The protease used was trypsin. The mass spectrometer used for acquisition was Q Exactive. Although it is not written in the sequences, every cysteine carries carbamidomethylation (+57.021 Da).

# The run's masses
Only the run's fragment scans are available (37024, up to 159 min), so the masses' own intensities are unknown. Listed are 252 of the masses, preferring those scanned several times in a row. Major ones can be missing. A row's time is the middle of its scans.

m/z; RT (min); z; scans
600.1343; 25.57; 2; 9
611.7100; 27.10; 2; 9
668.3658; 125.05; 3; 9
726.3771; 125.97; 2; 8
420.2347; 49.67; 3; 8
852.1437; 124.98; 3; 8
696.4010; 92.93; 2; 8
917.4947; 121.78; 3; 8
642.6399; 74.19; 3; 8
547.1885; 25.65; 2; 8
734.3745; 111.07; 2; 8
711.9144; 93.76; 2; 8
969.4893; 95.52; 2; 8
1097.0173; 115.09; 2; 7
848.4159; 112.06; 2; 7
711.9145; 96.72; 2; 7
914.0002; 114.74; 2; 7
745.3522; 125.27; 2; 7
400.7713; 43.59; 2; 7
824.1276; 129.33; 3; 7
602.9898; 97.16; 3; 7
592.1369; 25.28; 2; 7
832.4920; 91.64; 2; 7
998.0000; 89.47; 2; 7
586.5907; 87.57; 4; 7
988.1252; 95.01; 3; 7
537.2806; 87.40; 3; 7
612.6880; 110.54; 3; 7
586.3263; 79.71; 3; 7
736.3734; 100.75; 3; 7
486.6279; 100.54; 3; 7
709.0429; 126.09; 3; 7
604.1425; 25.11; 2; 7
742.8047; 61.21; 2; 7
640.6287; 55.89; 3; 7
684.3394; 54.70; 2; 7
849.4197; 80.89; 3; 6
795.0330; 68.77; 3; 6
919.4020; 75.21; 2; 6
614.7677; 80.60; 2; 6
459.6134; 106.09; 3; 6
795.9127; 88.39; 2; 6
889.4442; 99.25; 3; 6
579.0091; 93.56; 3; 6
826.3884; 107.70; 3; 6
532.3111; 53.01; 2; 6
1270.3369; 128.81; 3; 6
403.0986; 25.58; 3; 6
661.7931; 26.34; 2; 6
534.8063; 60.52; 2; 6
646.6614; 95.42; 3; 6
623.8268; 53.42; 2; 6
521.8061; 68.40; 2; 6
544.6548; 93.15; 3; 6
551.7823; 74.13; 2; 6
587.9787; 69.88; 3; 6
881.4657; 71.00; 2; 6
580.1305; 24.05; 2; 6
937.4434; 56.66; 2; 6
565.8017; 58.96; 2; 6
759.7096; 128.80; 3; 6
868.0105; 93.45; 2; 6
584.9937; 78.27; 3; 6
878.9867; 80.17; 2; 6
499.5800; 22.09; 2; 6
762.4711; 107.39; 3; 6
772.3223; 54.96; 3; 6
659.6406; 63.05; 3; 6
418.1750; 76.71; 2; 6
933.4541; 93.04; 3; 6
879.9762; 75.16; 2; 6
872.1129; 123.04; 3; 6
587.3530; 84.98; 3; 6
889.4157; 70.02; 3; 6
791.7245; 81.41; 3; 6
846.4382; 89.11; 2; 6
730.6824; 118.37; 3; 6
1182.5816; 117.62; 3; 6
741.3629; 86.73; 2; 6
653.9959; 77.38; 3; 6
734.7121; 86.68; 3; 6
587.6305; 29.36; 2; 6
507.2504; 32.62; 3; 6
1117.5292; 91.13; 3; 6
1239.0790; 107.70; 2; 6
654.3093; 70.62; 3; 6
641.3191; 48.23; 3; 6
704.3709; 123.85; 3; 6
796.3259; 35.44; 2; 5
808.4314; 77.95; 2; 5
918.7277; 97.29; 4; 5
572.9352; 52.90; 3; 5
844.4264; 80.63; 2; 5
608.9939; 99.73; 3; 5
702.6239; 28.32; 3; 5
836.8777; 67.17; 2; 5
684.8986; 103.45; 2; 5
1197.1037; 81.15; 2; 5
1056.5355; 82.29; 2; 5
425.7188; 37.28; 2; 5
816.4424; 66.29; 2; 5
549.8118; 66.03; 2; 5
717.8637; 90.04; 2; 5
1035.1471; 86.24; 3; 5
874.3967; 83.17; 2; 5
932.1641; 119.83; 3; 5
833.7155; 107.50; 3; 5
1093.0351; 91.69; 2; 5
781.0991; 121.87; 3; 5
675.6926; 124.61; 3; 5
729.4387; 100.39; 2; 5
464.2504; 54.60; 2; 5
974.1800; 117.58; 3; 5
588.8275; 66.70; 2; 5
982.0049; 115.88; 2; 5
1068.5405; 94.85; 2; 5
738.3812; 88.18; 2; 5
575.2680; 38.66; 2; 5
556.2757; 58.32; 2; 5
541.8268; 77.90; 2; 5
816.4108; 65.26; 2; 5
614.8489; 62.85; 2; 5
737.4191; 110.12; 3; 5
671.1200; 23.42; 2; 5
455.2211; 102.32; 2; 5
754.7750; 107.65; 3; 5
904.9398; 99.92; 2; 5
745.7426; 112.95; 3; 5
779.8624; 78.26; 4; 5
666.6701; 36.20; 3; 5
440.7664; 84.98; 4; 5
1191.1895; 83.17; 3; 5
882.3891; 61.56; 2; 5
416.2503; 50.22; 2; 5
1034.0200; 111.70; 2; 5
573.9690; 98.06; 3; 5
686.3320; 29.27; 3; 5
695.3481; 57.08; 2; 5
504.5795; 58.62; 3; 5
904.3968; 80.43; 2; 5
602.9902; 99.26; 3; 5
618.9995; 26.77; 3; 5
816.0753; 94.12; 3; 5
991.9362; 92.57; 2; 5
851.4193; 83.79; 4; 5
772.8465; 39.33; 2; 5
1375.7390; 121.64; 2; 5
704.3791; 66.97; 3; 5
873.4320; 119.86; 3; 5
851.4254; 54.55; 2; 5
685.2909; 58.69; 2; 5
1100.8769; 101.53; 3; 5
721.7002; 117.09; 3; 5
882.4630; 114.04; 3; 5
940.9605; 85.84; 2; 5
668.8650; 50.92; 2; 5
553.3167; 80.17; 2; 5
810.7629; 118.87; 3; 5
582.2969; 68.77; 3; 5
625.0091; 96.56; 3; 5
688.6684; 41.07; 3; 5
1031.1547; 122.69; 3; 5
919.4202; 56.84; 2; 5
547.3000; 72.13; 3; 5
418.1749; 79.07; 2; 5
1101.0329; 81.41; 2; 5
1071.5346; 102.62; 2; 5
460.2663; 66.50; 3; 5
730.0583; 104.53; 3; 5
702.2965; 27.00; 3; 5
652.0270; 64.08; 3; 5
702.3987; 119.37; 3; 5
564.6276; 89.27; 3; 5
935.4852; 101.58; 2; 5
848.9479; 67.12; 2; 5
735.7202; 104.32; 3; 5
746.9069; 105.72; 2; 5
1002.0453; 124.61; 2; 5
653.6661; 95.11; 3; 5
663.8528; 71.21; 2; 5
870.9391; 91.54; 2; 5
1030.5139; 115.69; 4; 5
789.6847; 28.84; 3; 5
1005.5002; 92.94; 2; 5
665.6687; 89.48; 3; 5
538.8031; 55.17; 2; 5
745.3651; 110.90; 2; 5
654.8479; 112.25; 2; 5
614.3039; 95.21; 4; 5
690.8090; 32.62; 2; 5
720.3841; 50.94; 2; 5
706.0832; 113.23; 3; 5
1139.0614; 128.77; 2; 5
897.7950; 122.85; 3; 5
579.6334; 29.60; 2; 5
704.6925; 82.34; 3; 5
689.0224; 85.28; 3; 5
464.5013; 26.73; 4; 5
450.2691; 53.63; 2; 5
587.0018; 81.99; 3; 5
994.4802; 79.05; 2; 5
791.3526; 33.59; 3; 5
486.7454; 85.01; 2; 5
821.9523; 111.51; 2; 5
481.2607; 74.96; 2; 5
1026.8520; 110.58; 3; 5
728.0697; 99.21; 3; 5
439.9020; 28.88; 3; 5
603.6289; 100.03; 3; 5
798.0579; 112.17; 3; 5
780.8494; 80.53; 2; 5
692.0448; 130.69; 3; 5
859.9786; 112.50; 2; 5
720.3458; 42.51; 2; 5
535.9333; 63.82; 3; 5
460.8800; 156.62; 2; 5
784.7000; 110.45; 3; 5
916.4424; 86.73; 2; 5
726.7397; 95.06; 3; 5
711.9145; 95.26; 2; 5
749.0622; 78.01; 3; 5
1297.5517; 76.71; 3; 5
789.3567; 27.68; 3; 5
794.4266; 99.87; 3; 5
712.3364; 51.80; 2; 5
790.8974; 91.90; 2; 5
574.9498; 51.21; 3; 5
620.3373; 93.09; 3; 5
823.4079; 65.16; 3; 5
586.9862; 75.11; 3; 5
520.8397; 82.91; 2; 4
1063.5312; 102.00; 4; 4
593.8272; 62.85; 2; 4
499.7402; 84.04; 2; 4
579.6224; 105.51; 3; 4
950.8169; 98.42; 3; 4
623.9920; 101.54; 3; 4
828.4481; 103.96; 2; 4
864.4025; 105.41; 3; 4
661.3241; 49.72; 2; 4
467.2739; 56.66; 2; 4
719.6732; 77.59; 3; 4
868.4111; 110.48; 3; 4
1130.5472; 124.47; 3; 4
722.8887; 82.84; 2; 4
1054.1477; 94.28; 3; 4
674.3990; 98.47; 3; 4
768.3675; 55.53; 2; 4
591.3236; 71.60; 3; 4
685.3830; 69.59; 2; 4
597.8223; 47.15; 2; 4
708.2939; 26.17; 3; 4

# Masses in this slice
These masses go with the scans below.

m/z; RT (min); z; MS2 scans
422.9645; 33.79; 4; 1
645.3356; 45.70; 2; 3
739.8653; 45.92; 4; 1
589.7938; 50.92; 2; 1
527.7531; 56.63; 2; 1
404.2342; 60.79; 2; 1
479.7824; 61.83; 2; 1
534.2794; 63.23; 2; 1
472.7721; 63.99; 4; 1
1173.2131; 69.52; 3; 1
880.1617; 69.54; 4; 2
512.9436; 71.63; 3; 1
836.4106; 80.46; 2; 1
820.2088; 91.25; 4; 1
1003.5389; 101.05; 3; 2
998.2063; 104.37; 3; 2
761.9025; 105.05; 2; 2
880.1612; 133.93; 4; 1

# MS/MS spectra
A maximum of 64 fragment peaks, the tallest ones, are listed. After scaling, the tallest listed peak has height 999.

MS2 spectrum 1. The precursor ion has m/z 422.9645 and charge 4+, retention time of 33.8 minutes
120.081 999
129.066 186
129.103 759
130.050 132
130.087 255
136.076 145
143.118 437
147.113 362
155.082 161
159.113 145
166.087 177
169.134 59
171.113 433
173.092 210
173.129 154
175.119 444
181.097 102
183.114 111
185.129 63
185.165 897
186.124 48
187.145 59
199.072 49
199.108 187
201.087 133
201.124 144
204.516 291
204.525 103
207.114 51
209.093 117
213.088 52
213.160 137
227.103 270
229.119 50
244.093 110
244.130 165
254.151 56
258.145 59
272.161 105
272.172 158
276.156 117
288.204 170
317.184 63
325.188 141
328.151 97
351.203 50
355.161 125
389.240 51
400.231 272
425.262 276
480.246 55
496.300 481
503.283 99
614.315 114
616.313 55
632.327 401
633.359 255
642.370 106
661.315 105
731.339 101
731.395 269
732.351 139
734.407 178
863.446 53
Peaks accounted for: y(1) at 175.119 | y(2) at 288.204 | y(3) at 425.262 | y(4) at 496.300 | y(5) at 633.359 | y(5)^2 at 317.184 | y(6) at 734.407 | y(7) at 863.446 | b(2) at 171.113 | b(3) at 272.161 | b(3)-H2O at 254.151 | b(4)-H2O at 351.203 | b(5)-H2O at 480.246 | a(2) at 143.118 | internal TPE at 328.151 | internal PEQ at 355.161
Candidate: VATPEQAEETHAHIR - 75%

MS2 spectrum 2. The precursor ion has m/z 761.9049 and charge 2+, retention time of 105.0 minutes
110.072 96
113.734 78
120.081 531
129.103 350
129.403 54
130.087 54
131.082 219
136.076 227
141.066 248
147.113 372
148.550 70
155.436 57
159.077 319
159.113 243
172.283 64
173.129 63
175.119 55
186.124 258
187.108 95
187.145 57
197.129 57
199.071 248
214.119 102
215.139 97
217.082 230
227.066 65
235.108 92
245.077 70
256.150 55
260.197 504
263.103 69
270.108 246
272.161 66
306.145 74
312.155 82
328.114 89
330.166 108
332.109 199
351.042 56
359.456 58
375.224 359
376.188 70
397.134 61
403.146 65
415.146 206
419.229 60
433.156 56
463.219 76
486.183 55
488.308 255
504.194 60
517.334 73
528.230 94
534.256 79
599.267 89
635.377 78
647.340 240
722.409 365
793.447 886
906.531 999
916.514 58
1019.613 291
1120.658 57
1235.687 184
Peaks accounted for: y(1) at 147.113 | y(2) at 260.197 | y(3) at 375.224 | y(4) at 488.308 | y(5) at 635.377 | y(6) at 722.409 | y(7) at 793.447 | y(8) at 906.531 | y(9) at 1019.613 | y(10) at 1120.658 | y(11) at 1235.687 | b(2) at 159.077 | b(4) at 403.146 | b(5) at 504.194 | y(1)-H2O at 129.103 | y(1)-NH3 at 130.087 | b(2)-H2O at 141.066 | b(3)-H2O at 270.108 | b(5)-H2O at 486.183 | b(6)-H2O at 599.267 | a(2) at 131.082 | internal TL-CO at 187.145 | internal TL-H2O at 197.129 | internal SE-H2O at 199.071 | internal TL at 215.139 | internal SE at 217.082 | internal ED-H2O at 227.066 | internal SF at 235.108 | internal ED at 245.077 | internal IAS at 272.161 | internal ASF at 306.145 | internal DTL-H2O at 312.155 | internal DTL at 330.166 | internal SED at 332.109 | internal FLD at 376.188 | internal IASF at 419.229 | internal SEDT at 433.156 | internal SFLD at 463.219 | immonium F at 120.081
Candidate: ASEDTLIASFLDLK - 99%

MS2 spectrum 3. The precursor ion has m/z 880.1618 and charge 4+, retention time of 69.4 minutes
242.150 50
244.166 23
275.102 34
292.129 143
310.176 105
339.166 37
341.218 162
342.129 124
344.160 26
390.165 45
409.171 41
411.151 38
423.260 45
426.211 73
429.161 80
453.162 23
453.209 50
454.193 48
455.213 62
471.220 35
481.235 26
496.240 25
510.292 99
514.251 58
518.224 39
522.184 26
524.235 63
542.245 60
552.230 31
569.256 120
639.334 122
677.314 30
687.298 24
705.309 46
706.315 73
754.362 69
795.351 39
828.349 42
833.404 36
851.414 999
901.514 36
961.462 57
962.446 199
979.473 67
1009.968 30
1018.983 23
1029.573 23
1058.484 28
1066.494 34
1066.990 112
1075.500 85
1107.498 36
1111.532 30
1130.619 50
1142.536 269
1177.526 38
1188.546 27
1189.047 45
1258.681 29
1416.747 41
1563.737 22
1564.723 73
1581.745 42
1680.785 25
Peaks accounted for: nothing assigned
Candidate: no confident match

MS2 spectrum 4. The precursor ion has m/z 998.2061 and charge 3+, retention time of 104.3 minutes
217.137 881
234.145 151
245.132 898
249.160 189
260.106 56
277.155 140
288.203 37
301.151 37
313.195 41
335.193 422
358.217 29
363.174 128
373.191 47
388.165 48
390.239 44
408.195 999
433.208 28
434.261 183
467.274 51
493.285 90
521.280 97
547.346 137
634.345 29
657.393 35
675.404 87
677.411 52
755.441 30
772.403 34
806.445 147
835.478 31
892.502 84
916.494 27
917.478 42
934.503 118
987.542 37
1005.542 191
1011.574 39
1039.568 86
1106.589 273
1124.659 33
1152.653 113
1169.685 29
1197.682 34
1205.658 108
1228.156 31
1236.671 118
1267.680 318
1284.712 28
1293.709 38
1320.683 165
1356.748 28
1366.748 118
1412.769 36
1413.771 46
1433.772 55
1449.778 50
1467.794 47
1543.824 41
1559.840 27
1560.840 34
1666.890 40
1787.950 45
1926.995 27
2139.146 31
Peaks accounted for: y(2) at 234.145 | y(3) at 335.193 | y(4) at 434.261 | y(5) at 547.346 | y(6) at 675.404 | y(7) at 806.445 | y(8) at 934.503 | y(9) at 1005.542 | y(10) at 1106.589 | y(11) at 1205.658 | y(12) at 1320.683 | y(13) at 1433.772 | y(23)^2 at 1236.671 | b(2) at 245.132 | b(3) at 408.195 | b(4) at 521.280 | b(8) at 987.542 | b(10) at 1197.682 | b(11) at 1284.712 | b(13) at 1412.769 | b(14) at 1559.840 | b(16) at 1787.950 | y(6)-H2O at 657.393 | y(8)-H2O at 916.494 | y(8)-NH3 at 917.478 | y(23)-NH3^2 at 1228.156 | b(11)-NH3 at 1267.680 | b(11)-NH3^2 at 634.345 | a(2) at 217.137 | a(4) at 493.285 | a(10) at 1169.685 | internal IY-CO at 249.160 | internal QM at 260.106 | internal IY at 277.155 | internal TAQ at 301.151 | internal MQL at 373.191 | internal QMQ at 388.165 | internal IYL at 390.239 | internal GFLD at 433.208 | internal PVNR at 467.274 | internal PVNRPI at 677.411 | b(13) iso1 at 1413.771 | b(14) iso1 at 1560.840
Candidate: MIYLPVNRPISAGFLDVTAQMQLVTSK - 99%

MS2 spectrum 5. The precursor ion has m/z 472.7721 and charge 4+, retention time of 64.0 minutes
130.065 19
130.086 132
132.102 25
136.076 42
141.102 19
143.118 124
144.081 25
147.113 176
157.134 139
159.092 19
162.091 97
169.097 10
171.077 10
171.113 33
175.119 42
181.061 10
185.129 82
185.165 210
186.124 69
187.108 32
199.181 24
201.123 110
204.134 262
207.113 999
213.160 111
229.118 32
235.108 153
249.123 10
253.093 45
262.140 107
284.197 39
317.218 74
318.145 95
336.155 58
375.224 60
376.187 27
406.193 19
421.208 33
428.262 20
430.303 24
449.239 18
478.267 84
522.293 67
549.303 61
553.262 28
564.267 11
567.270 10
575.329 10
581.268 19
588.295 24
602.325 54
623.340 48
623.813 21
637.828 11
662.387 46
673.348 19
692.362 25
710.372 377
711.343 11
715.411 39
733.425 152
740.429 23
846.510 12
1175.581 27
Peaks accounted for: y(1) at 147.113 | y(2) at 204.134 | y(3) at 317.218 | y(4) at 430.303 | b(2) at 185.129 | b(3) at 284.197 | b(11)^2 at 623.813 | y(1)-NH3 at 130.086 | y(2)-H2O at 186.124 | y(2)-NH3 at 187.108 | a(2) at 157.134
Candidate: LAVDHENVRPDIVILGK - 90%

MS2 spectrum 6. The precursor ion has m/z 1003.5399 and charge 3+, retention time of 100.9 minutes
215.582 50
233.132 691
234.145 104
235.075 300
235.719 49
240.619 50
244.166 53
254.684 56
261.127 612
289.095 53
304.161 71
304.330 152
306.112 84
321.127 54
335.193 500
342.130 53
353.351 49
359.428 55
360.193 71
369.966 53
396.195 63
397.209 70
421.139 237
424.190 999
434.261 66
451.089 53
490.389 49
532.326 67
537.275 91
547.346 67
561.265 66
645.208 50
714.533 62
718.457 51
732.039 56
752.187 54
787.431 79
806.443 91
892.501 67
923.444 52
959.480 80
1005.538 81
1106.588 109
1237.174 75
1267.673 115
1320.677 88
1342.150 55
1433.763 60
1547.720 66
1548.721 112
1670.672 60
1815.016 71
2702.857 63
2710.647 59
Relative to scan 4, this peptide measures about 16.00 Da heavier. Shared peaks include that scan's y(3), y(4), y(5), y(7), y(9), y(10), y(12) and y(13). Shifted by that mass: scan 4's b(2) to 261.127, b(3) to 424.190, b(4) to 537.275.
Peaks accounted for: y(2) at 234.145 | y(3) at 335.193 | y(4) at 434.261 | y(5) at 547.346 | y(7) at 806.443 | y(9) at 1005.538 | y(10) at 1106.588 | y(12) at 1320.677 | y(13) at 1433.763 | b(2) at 261.127 | b(3) at 424.190 | b(4) at 537.275 | b(3)-CH4SO at 360.193 | a(2) at 233.132 | a(3) at 396.195
Candidate: M[Oxidation]IYLPVNRPISAGFLDVTAQMQLVTSK - 90%

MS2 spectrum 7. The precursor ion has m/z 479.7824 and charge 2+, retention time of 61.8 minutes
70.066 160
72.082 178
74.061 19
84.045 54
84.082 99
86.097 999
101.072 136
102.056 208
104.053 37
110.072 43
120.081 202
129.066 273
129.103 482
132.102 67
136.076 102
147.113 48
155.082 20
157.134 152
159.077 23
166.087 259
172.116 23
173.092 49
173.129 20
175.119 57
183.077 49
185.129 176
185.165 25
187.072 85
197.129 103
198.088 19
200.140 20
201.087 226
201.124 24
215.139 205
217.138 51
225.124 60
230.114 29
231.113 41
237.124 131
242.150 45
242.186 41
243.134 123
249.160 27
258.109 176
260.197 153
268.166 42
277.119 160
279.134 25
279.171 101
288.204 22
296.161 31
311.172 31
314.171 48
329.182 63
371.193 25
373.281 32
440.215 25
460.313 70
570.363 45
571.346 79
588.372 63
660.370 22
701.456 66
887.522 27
Peaks accounted for: y(1) at 132.102 | y(2) at 260.197 | y(3) at 373.281 | y(4) at 460.313 | y(5) at 588.372 | y(6) at 701.456 | y(8) at 887.522 | b(2) at 129.066 | b(3) at 258.109 | b(4) at 371.193 | y(2)-H2O at 242.186 | y(5)-H2O at 570.363 | y(5)-NH3 at 571.346 | a(2) at 101.072 | a(3) at 230.114 | internal IQS-H2O at 311.172 | internal IQS at 329.182 | immonium E-H2O at 84.045 | immonium K-NH3 at 84.082 | immonium L/I at 86.097 | immonium E at 102.056
Candidate: AGEIQSLKL - 99%

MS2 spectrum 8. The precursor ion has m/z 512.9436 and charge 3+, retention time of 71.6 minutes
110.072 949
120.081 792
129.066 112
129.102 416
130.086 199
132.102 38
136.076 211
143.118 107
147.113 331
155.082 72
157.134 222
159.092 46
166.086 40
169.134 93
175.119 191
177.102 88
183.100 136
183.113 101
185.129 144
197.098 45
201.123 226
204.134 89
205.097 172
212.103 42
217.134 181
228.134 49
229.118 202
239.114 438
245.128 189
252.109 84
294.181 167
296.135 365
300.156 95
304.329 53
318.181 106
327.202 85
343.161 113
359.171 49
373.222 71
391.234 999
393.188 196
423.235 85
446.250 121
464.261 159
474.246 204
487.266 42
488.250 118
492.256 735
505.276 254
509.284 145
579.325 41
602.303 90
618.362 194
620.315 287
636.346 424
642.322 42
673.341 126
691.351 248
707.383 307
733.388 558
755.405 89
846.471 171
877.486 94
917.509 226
Peaks accounted for: y(1) at 147.113 | y(2) at 294.181 | y(3) at 391.234 | y(4) at 505.276 | y(5) at 618.362 | y(6) at 733.388 | y(7) at 846.471 | y(8) at 917.509 | b(2) at 239.114 | b(3) at 296.135 | b(4) at 393.188 | b(4)^2 at 197.098 | b(5) at 492.256 | b(6) at 620.315 | b(7) at 691.351 | y(1)-H2O at 129.102 | y(1)-NH3 at 130.086 | y(3)-H2O at 373.222 | y(4)-H2O at 487.266 | y(4)-NH3 at 488.250 | b(5)-H2O at 474.246 | b(6)-H2O at 602.303 | b(7)-H2O at 673.341 | a(5) at 464.261 | internal GP at 155.082 | internal AL-CO at 157.134 | internal AL at 185.129 | internal LD-CO at 201.123 | internal NP at 212.103 | internal PF-CO at 217.134 | internal VQ at 228.134 | internal LD at 229.118 | internal PF at 245.128 | internal ALD at 300.156 | internal DIN at 343.161 | internal NPF at 359.171 | immonium H at 110.072 | immonium F at 120.081
Candidate: HTGPVQALDINPFK - 99%

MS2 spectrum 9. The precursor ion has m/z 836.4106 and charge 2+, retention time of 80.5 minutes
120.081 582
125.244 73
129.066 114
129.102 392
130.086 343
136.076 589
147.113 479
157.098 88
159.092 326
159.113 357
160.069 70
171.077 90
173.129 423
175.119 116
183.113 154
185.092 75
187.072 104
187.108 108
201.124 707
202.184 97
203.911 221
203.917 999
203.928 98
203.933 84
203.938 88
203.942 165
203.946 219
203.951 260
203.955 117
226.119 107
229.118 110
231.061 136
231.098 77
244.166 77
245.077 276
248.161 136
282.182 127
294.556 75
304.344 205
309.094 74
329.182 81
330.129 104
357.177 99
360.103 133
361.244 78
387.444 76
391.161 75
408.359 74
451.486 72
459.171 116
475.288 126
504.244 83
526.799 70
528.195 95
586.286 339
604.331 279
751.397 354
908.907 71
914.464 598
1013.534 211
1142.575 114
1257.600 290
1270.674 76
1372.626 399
Peaks accounted for: y(1) at 147.113 | y(2) at 248.161 | y(3) at 361.244 | y(4) at 475.288 | y(5) at 604.331 | y(6) at 751.397 | y(7) at 914.464 | y(8) at 1013.534 | y(9) at 1142.575 | y(10) at 1257.600 | y(11) at 1372.626 | b(2) at 201.124 | y(1)-H2O at 129.102 | y(1)-NH3 at 130.086 | b(2)-H2O at 183.113 | b(3)-H2O at 282.182 | a(2) at 173.129 | internal SV-CO at 159.113 | internal SV at 187.108 | internal EV at 229.118 | internal DD at 231.061 | internal DE at 245.077 | internal NLT at 329.182 | internal VDD at 330.129 | internal ENL at 357.177 | internal DDE at 360.103 | internal FEN at 391.161 | internal VDDE at 459.171 | internal FENL at 504.244 | immonium F at 120.081 | immonium Y at 136.076
Candidate: LSVDDEVYFENLTK - 99%

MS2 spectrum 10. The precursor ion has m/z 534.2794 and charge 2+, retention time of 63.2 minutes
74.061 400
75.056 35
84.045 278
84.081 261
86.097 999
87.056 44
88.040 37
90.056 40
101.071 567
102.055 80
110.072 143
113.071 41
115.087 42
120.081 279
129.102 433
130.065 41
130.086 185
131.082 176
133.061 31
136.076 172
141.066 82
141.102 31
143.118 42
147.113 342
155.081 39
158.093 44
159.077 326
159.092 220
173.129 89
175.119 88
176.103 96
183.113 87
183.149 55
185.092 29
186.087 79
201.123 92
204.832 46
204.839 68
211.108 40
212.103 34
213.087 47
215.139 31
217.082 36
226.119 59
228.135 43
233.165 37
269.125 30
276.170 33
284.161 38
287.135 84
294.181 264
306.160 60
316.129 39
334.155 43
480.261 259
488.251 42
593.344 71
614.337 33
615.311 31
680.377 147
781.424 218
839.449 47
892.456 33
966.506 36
Peaks accounted for: y(1) at 147.113 | y(2) at 294.181 | y(3) at 480.261 | y(4) at 593.344 | y(5) at 680.377 | y(6) at 781.424 | y(8) at 966.506 | b(2) at 159.077 | b(3) at 287.135 | y(1)-H2O at 129.102 | y(1)-NH3 at 130.086 | y(2)-H2O at 276.170 | y(7)-NH3 at 892.456 | b(2)-H2O at 141.066 | b(3)-H2O at 269.125 | a(1) at 74.061 | a(2) at 131.082 | internal GQ-CO at 158.093 | internal SI-CO at 173.129 | internal SI-H2O at 183.113 | internal GQ at 186.087 | internal SI at 201.123 | internal WF-CO at 306.160 | internal WF at 334.155 | internal TSIW at 488.251 | immonium Q-NH3 at 84.045 | immonium K-NH3 at 84.081 | immonium L/I at 86.097 | immonium Q at 101.071 | immonium F at 120.081 | immonium W at 159.092
Candidate: TGQTSIWFK - 99%

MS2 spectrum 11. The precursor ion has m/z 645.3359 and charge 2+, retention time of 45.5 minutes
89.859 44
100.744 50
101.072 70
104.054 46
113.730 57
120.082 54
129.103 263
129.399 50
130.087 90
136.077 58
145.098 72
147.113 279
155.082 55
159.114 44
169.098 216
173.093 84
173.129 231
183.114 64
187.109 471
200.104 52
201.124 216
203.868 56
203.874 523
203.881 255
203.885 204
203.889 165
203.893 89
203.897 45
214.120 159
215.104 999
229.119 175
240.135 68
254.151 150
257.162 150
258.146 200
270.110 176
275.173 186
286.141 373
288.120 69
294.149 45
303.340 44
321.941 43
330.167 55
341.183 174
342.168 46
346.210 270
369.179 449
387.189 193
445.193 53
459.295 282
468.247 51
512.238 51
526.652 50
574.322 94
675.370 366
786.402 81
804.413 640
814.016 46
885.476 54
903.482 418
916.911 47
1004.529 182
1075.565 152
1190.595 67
Peaks accounted for: y(1) at 147.113 | y(2) at 275.173 | y(3) at 346.210 | y(4) at 459.295 | y(5) at 574.322 | y(6) at 675.370 | y(7) at 804.413 | y(8) at 903.482 | y(9) at 1004.529 | y(10) at 1075.565 | y(11) at 1190.595 | b(2) at 215.104 | b(3) at 286.141 | b(4) at 387.189 | y(1)-H2O at 129.103 | y(1)-NH3 at 130.087 | y(2)-H2O at 257.162 | y(7)-H2O at 786.402 | y(8)-H2O at 885.476 | b(4)-H2O at 369.179 | b(5)-H2O at 468.247 | a(2) at 187.109 | a(3) at 258.146 | internal AT-CO at 145.098 | internal AT-H2O at 155.082 | internal AT at 173.093 | internal TV-CO at 173.129 | internal TV-H2O at 183.114 | internal AQ at 200.104 | internal TV at 201.124 | internal VE at 229.119 | internal DAT-H2O at 270.110 | internal DAT at 288.120 | internal TVE at 330.167 | internal VETD at 445.193 | immonium Q at 101.072
Candidate: VDATVETDLAQK - 99%

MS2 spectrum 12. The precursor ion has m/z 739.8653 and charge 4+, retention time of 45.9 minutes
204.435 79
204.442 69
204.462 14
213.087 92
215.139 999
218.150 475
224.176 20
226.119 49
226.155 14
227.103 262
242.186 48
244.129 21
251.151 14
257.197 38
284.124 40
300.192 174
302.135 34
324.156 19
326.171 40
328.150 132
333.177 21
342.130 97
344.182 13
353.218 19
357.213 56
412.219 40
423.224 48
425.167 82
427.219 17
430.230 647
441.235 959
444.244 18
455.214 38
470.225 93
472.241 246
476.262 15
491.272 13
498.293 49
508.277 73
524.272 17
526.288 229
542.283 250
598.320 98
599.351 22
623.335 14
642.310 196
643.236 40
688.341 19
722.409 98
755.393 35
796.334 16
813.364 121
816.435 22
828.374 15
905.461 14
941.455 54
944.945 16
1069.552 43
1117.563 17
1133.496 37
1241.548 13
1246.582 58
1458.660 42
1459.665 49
Peaks accounted for: y(2) at 218.150 | y(3) at 333.177 | y(4) at 430.230 | y(6) at 642.310 | y(7) at 755.393 | y(10) at 1117.563 | y(11)^2 at 623.335 | b(2) at 242.186 | b(3) at 357.213 | b(4) at 472.241 | b(7) at 813.364 | b(8) at 941.455 | b(9) at 1069.552 | y(4)-H2O at 412.219 | b(2)-H2O at 224.176 | b(4)-NH3 at 455.214 | b(7)-NH3 at 796.334 | a(4) at 444.244 | internal PDA at 284.124 | internal IPD at 326.171 | internal DPE at 342.130 | internal IPDP at 423.224 | internal PDPD at 425.167 | internal PEDK at 470.225 | internal PQHI at 476.262 | internal KPQH at 491.272 | internal PEDKK at 598.320 | internal PEDWD at 643.236 | internal PQHIPD at 688.341
Candidate: KIDDPEDKKPEDWDKPQHIPDPDAK - 99%

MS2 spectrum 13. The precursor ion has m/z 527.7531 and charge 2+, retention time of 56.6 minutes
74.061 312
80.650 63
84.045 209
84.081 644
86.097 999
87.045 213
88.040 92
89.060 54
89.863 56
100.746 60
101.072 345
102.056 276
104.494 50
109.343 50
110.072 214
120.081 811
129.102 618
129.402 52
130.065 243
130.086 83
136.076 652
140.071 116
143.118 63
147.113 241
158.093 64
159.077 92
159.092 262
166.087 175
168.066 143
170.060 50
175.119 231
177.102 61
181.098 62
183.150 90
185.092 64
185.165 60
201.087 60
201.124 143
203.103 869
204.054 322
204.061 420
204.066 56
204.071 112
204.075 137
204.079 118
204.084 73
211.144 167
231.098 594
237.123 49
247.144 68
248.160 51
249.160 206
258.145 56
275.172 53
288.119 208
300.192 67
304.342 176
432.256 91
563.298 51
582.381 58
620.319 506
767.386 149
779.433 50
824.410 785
Peaks accounted for: y(1) at 175.119 | y(4) at 432.256 | y(5) at 563.298 | y(6) at 620.319 | y(7) at 767.386 | y(8) at 824.410 | b(2) at 231.098 | b(3) at 288.119 | y(1)-NH3 at 158.093 | a(1) at 74.061 | a(2) at 203.103 | internal SGL at 258.145 | immonium E-H2O at 84.045 | immonium L/I at 86.097 | immonium E at 102.056 | immonium F at 120.081
Candidate: TEGFGMSGLR - 99%

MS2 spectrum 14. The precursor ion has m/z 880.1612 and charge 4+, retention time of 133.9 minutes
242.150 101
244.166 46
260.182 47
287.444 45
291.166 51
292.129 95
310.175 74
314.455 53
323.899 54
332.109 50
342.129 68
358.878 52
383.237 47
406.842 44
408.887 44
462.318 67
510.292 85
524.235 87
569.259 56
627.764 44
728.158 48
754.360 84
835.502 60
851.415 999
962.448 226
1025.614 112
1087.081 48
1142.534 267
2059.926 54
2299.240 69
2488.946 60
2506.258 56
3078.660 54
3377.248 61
Peaks accounted for: nothing assigned
Candidate: none found

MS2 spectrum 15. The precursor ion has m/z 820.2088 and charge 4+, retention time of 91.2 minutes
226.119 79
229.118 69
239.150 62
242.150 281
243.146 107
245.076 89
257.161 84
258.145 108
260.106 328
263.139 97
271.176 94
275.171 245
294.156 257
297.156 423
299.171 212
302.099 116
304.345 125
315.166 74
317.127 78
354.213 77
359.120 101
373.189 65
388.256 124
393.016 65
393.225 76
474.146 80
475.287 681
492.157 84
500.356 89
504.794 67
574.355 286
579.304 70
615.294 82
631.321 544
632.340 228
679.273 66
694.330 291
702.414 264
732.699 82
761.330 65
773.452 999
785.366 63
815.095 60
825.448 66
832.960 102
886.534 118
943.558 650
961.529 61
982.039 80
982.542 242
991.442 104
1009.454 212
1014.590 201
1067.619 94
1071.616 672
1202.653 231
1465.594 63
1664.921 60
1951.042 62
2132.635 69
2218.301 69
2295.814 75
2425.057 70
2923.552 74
Peaks accounted for: y(2) at 275.171 | y(3) at 388.256 | y(4) at 475.287 | y(5) at 574.355 | y(6) at 702.414 | y(7) at 773.452 | y(8) at 886.534 | y(9) at 943.558 | y(10) at 1014.590 | y(11) at 1071.616 | y(12) at 1202.653 | b(2) at 243.146 | b(6) at 631.321 | b(16) at 1664.921 | b(16)^2 at 832.960 | b(20)^2 at 982.039 | y(2)-H2O at 257.161 | y(2)-NH3 at 258.145 | b(2)-NH3 at 226.119 | internal LQ at 242.150 | internal MGA at 260.106 | internal APQ at 297.156 | internal AQV at 299.171 | internal VNT at 315.166 | internal MGAG at 317.127 | internal PQK at 354.213 | internal AGLM at 373.189
Candidate: KNPYGAPQKPVNTVAVIGAGLMGAGIAQVSLQK - 90%

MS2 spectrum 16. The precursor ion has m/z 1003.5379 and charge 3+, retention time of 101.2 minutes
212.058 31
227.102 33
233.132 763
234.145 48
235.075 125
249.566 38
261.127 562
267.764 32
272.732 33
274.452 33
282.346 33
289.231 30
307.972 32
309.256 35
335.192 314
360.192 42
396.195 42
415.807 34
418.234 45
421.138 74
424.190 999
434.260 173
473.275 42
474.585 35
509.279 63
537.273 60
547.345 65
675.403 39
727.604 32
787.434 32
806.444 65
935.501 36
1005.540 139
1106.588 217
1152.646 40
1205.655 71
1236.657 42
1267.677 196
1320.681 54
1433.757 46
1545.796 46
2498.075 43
Same precursor as scan 6 and at about the same time. The peaks in common include scan 6's y(3), y(4), y(5), y(7), y(9), y(10), y(12) and y(13).
Peaks accounted for: y(2) at 234.145 | y(3) at 335.192 | y(4) at 434.260 | y(5) at 547.345 | y(6) at 675.403 | y(7) at 806.444 | y(9) at 1005.540 | y(10) at 1106.588 | y(11) at 1205.655 | y(12) at 1320.681 | y(13) at 1433.757 | y(23)^2 at 1236.657 | b(2) at 261.127 | b(3) at 424.190 | b(4) at 537.273 | b(3)-CH4SO at 360.192 | b(4)-CH4SO at 473.275 | a(2) at 233.132 | a(3) at 396.195 | a(4) at 509.279
Candidate: M[Oxidation]IYLPVNRPISAGFLDVTAQMQLVTSK - 99%

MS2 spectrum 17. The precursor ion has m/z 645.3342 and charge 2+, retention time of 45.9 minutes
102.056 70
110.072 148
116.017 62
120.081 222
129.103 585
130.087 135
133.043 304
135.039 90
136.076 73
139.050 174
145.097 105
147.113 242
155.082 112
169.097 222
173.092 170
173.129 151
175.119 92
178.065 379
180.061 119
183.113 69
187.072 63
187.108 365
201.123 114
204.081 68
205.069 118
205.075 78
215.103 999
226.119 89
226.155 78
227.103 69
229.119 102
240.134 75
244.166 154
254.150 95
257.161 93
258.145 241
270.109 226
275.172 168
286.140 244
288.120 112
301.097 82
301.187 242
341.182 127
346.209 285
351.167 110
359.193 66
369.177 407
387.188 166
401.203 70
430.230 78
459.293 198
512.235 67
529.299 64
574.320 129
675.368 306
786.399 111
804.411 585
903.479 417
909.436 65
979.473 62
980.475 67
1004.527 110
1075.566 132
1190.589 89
The same precursor as scan 11 and at about the same time. The peaks in common include that scan's y(4), y(5), y(6), y(7), y(8), y(9), y(10) and y(11).
Peaks accounted for: y(1) at 147.113 | y(2) at 275.172 | y(3) at 346.209 | y(4) at 459.293 | y(5) at 574.320 | y(6) at 675.368 | y(7) at 804.411 | y(8) at 903.479 | y(9) at 1004.527 | y(10) at 1075.566 | y(11) at 1190.589 | b(2) at 215.103 | b(3) at 286.140 | b(4) at 387.188 | y(1)-H2O at 129.103 | y(1)-NH3 at 130.087 | y(2)-H2O at 257.161 | y(7)-H2O at 786.399 | b(4)-H2O at 369.177 | a(2) at 187.108 | a(3) at 258.145 | a(4) at 359.193 | internal AT-CO at 145.097 | internal AT-H2O at 155.082 | internal AT at 173.092 | internal TV-CO at 173.129 | internal TV-H2O at 183.113 | internal DA at 187.072 | internal TV at 201.123 | internal VE at 229.119 | internal DAT-H2O at 270.109 | internal DAT at 288.120 | internal ATVE at 401.203 | immonium E at 102.056
Candidate: VDATVETDLAQK - 99%

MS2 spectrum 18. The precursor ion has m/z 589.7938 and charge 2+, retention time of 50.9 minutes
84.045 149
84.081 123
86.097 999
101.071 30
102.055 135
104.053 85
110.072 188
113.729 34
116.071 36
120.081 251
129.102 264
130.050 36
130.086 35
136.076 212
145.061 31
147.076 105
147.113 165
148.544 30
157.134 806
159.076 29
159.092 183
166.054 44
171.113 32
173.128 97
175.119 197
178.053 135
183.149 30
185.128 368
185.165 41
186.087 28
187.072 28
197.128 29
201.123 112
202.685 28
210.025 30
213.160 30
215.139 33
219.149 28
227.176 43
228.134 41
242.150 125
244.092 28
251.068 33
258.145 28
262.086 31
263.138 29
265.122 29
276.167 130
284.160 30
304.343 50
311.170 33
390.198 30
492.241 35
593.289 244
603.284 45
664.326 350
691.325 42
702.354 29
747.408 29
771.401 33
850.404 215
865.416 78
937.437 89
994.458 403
Peaks accounted for: y(1) at 175.119 | y(2) at 276.167 | y(4) at 492.241 | y(5) at 593.289 | y(6) at 664.326 | y(7) at 850.404 | y(8) at 937.437 | y(9) at 994.458 | b(2) at 185.128 | b(3) at 242.150 | b(4)-H2O at 311.170 | a(2) at 157.134 | internal GS at 145.061 | internal LG at 171.113 | internal LGS at 258.145 | immonium E-H2O at 84.045 | immonium L/I at 86.097 | immonium E at 102.055 | immonium W at 159.092
Candidate: ALGSWATSETR - 99%

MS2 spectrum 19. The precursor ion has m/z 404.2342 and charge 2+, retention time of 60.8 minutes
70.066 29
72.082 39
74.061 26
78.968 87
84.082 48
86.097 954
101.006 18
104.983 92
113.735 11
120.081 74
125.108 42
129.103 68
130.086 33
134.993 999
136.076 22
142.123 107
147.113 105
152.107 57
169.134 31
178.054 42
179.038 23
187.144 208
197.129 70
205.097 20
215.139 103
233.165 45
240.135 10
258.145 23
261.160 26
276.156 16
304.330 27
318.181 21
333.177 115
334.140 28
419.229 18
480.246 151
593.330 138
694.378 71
Peaks accounted for: y(1) at 147.113 | y(2) at 276.156 | y(3) at 333.177 | y(4) at 480.246 | y(5) at 593.330 | y(6) at 694.378 | b(2) at 215.139 | y(1)-H2O at 129.103 | y(1)-NH3 at 130.086 | y(2)-H2O at 258.145 | b(2)-H2O at 197.129 | a(2) at 187.144 | internal FG at 205.097 | internal LF-CO at 233.165 | internal LF at 261.160 | internal LFG at 318.181 | internal FGE at 334.140 | internal TLFG at 419.229 | immonium T at 74.061 | immonium K-NH3 at 84.082 | immonium L/I at 86.097 | immonium F at 120.081
Candidate: LTLFGEK - 99%

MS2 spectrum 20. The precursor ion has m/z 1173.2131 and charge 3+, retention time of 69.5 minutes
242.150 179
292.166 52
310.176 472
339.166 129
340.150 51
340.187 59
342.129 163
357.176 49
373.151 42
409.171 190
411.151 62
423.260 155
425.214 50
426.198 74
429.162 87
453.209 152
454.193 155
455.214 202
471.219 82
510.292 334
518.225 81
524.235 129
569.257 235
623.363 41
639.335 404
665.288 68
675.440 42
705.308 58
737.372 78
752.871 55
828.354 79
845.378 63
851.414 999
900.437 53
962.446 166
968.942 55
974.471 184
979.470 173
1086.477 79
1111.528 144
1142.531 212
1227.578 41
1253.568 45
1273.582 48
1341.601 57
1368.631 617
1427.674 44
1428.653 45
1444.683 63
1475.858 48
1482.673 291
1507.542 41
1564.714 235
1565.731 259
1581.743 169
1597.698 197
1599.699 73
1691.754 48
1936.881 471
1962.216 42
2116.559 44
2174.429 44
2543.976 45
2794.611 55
Peaks accounted for: nothing assigned
Candidate: no confident match

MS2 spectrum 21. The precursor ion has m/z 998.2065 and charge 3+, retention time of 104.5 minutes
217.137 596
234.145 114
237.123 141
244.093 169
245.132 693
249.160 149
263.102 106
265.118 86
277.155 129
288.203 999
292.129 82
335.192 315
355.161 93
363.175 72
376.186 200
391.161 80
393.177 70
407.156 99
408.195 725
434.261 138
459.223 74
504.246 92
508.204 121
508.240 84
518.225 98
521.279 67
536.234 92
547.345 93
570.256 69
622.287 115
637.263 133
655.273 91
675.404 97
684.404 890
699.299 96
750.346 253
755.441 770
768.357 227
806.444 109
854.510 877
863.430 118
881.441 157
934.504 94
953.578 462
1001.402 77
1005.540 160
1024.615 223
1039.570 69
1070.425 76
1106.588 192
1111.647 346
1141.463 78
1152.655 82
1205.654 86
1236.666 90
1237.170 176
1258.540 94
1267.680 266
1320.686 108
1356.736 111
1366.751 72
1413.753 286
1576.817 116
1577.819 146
Same precursor as scan 4 and at about the same time. Recurring here: that scan's y(6), y(7), y(8), y(9), y(10), y(11), y(12) and y(23)^2.
Peaks accounted for: y(2) at 234.145 | y(3) at 335.192 | y(4) at 434.261 | y(5) at 547.345 | y(6) at 675.404 | y(7) at 806.444 | y(8) at 934.504 | y(9) at 1005.540 | y(10) at 1106.588 | y(11) at 1205.654 | y(12) at 1320.686 | y(23)^2 at 1236.666 | b(2) at 245.132 | b(3) at 408.195 | b(4) at 521.279 | b(11)-NH3 at 1267.680 | a(2) at 217.137 | internal FLD at 376.186 | y(23)^2 iso1 at 1237.170
Candidate: MIYLPVNRPISAGFLDVTAQMQLVTSK - 99%
Probably co-isolated: TYQDFLIPSSTYYGGGMSAVVAPIADIR, 3+, precursor 998.16. Ions: b(2) at 265.118 | y(2) at 288.203 | b(3) at 393.177 | b(4) at 508.204 | b(5) at 655.273 | y(6) at 684.404 | y(7) at 755.441 | b(6) at 768.357 | y(8) at 854.510 | b(7) at 881.441 | y(9) at 953.578 | y(10) at 1024.615 | y(11) at 1111.647 | y(14) at 1356.736 | y(15) at 1413.753 | y(16) at 1576.817

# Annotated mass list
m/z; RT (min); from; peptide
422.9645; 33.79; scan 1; VATPEQAEETHAHIR (uncertain)
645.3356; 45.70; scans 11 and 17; VDATVETDLAQK
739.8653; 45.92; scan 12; KIDDPEDKKPEDWDKPQHIPDPDAK
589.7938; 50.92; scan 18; ALGSWATSETR
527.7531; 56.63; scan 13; TEGFGMSGLR
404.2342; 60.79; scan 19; LTLFGEK
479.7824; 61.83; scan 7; AGEIQSLKL
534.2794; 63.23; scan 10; TGQTSIWFK
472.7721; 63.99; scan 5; LAVDHENVRPDIVILGK
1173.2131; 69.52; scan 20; unknown
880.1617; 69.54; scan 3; unknown
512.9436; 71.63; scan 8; HTGPVQALDINPFK
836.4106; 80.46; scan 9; LSVDDEVYFENLTK
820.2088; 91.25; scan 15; KNPYGAPQKPVNTVAVIGAGLMGAGIAQVSLQK
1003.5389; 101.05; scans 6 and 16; M[Oxidation]IYLPVNRPISAGFLDVTAQMQLVTSK
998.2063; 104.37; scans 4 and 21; MIYLPVNRPISAGFLDVTAQMQLVTSK
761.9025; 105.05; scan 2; ASEDTLIASFLDLK
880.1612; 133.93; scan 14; unknown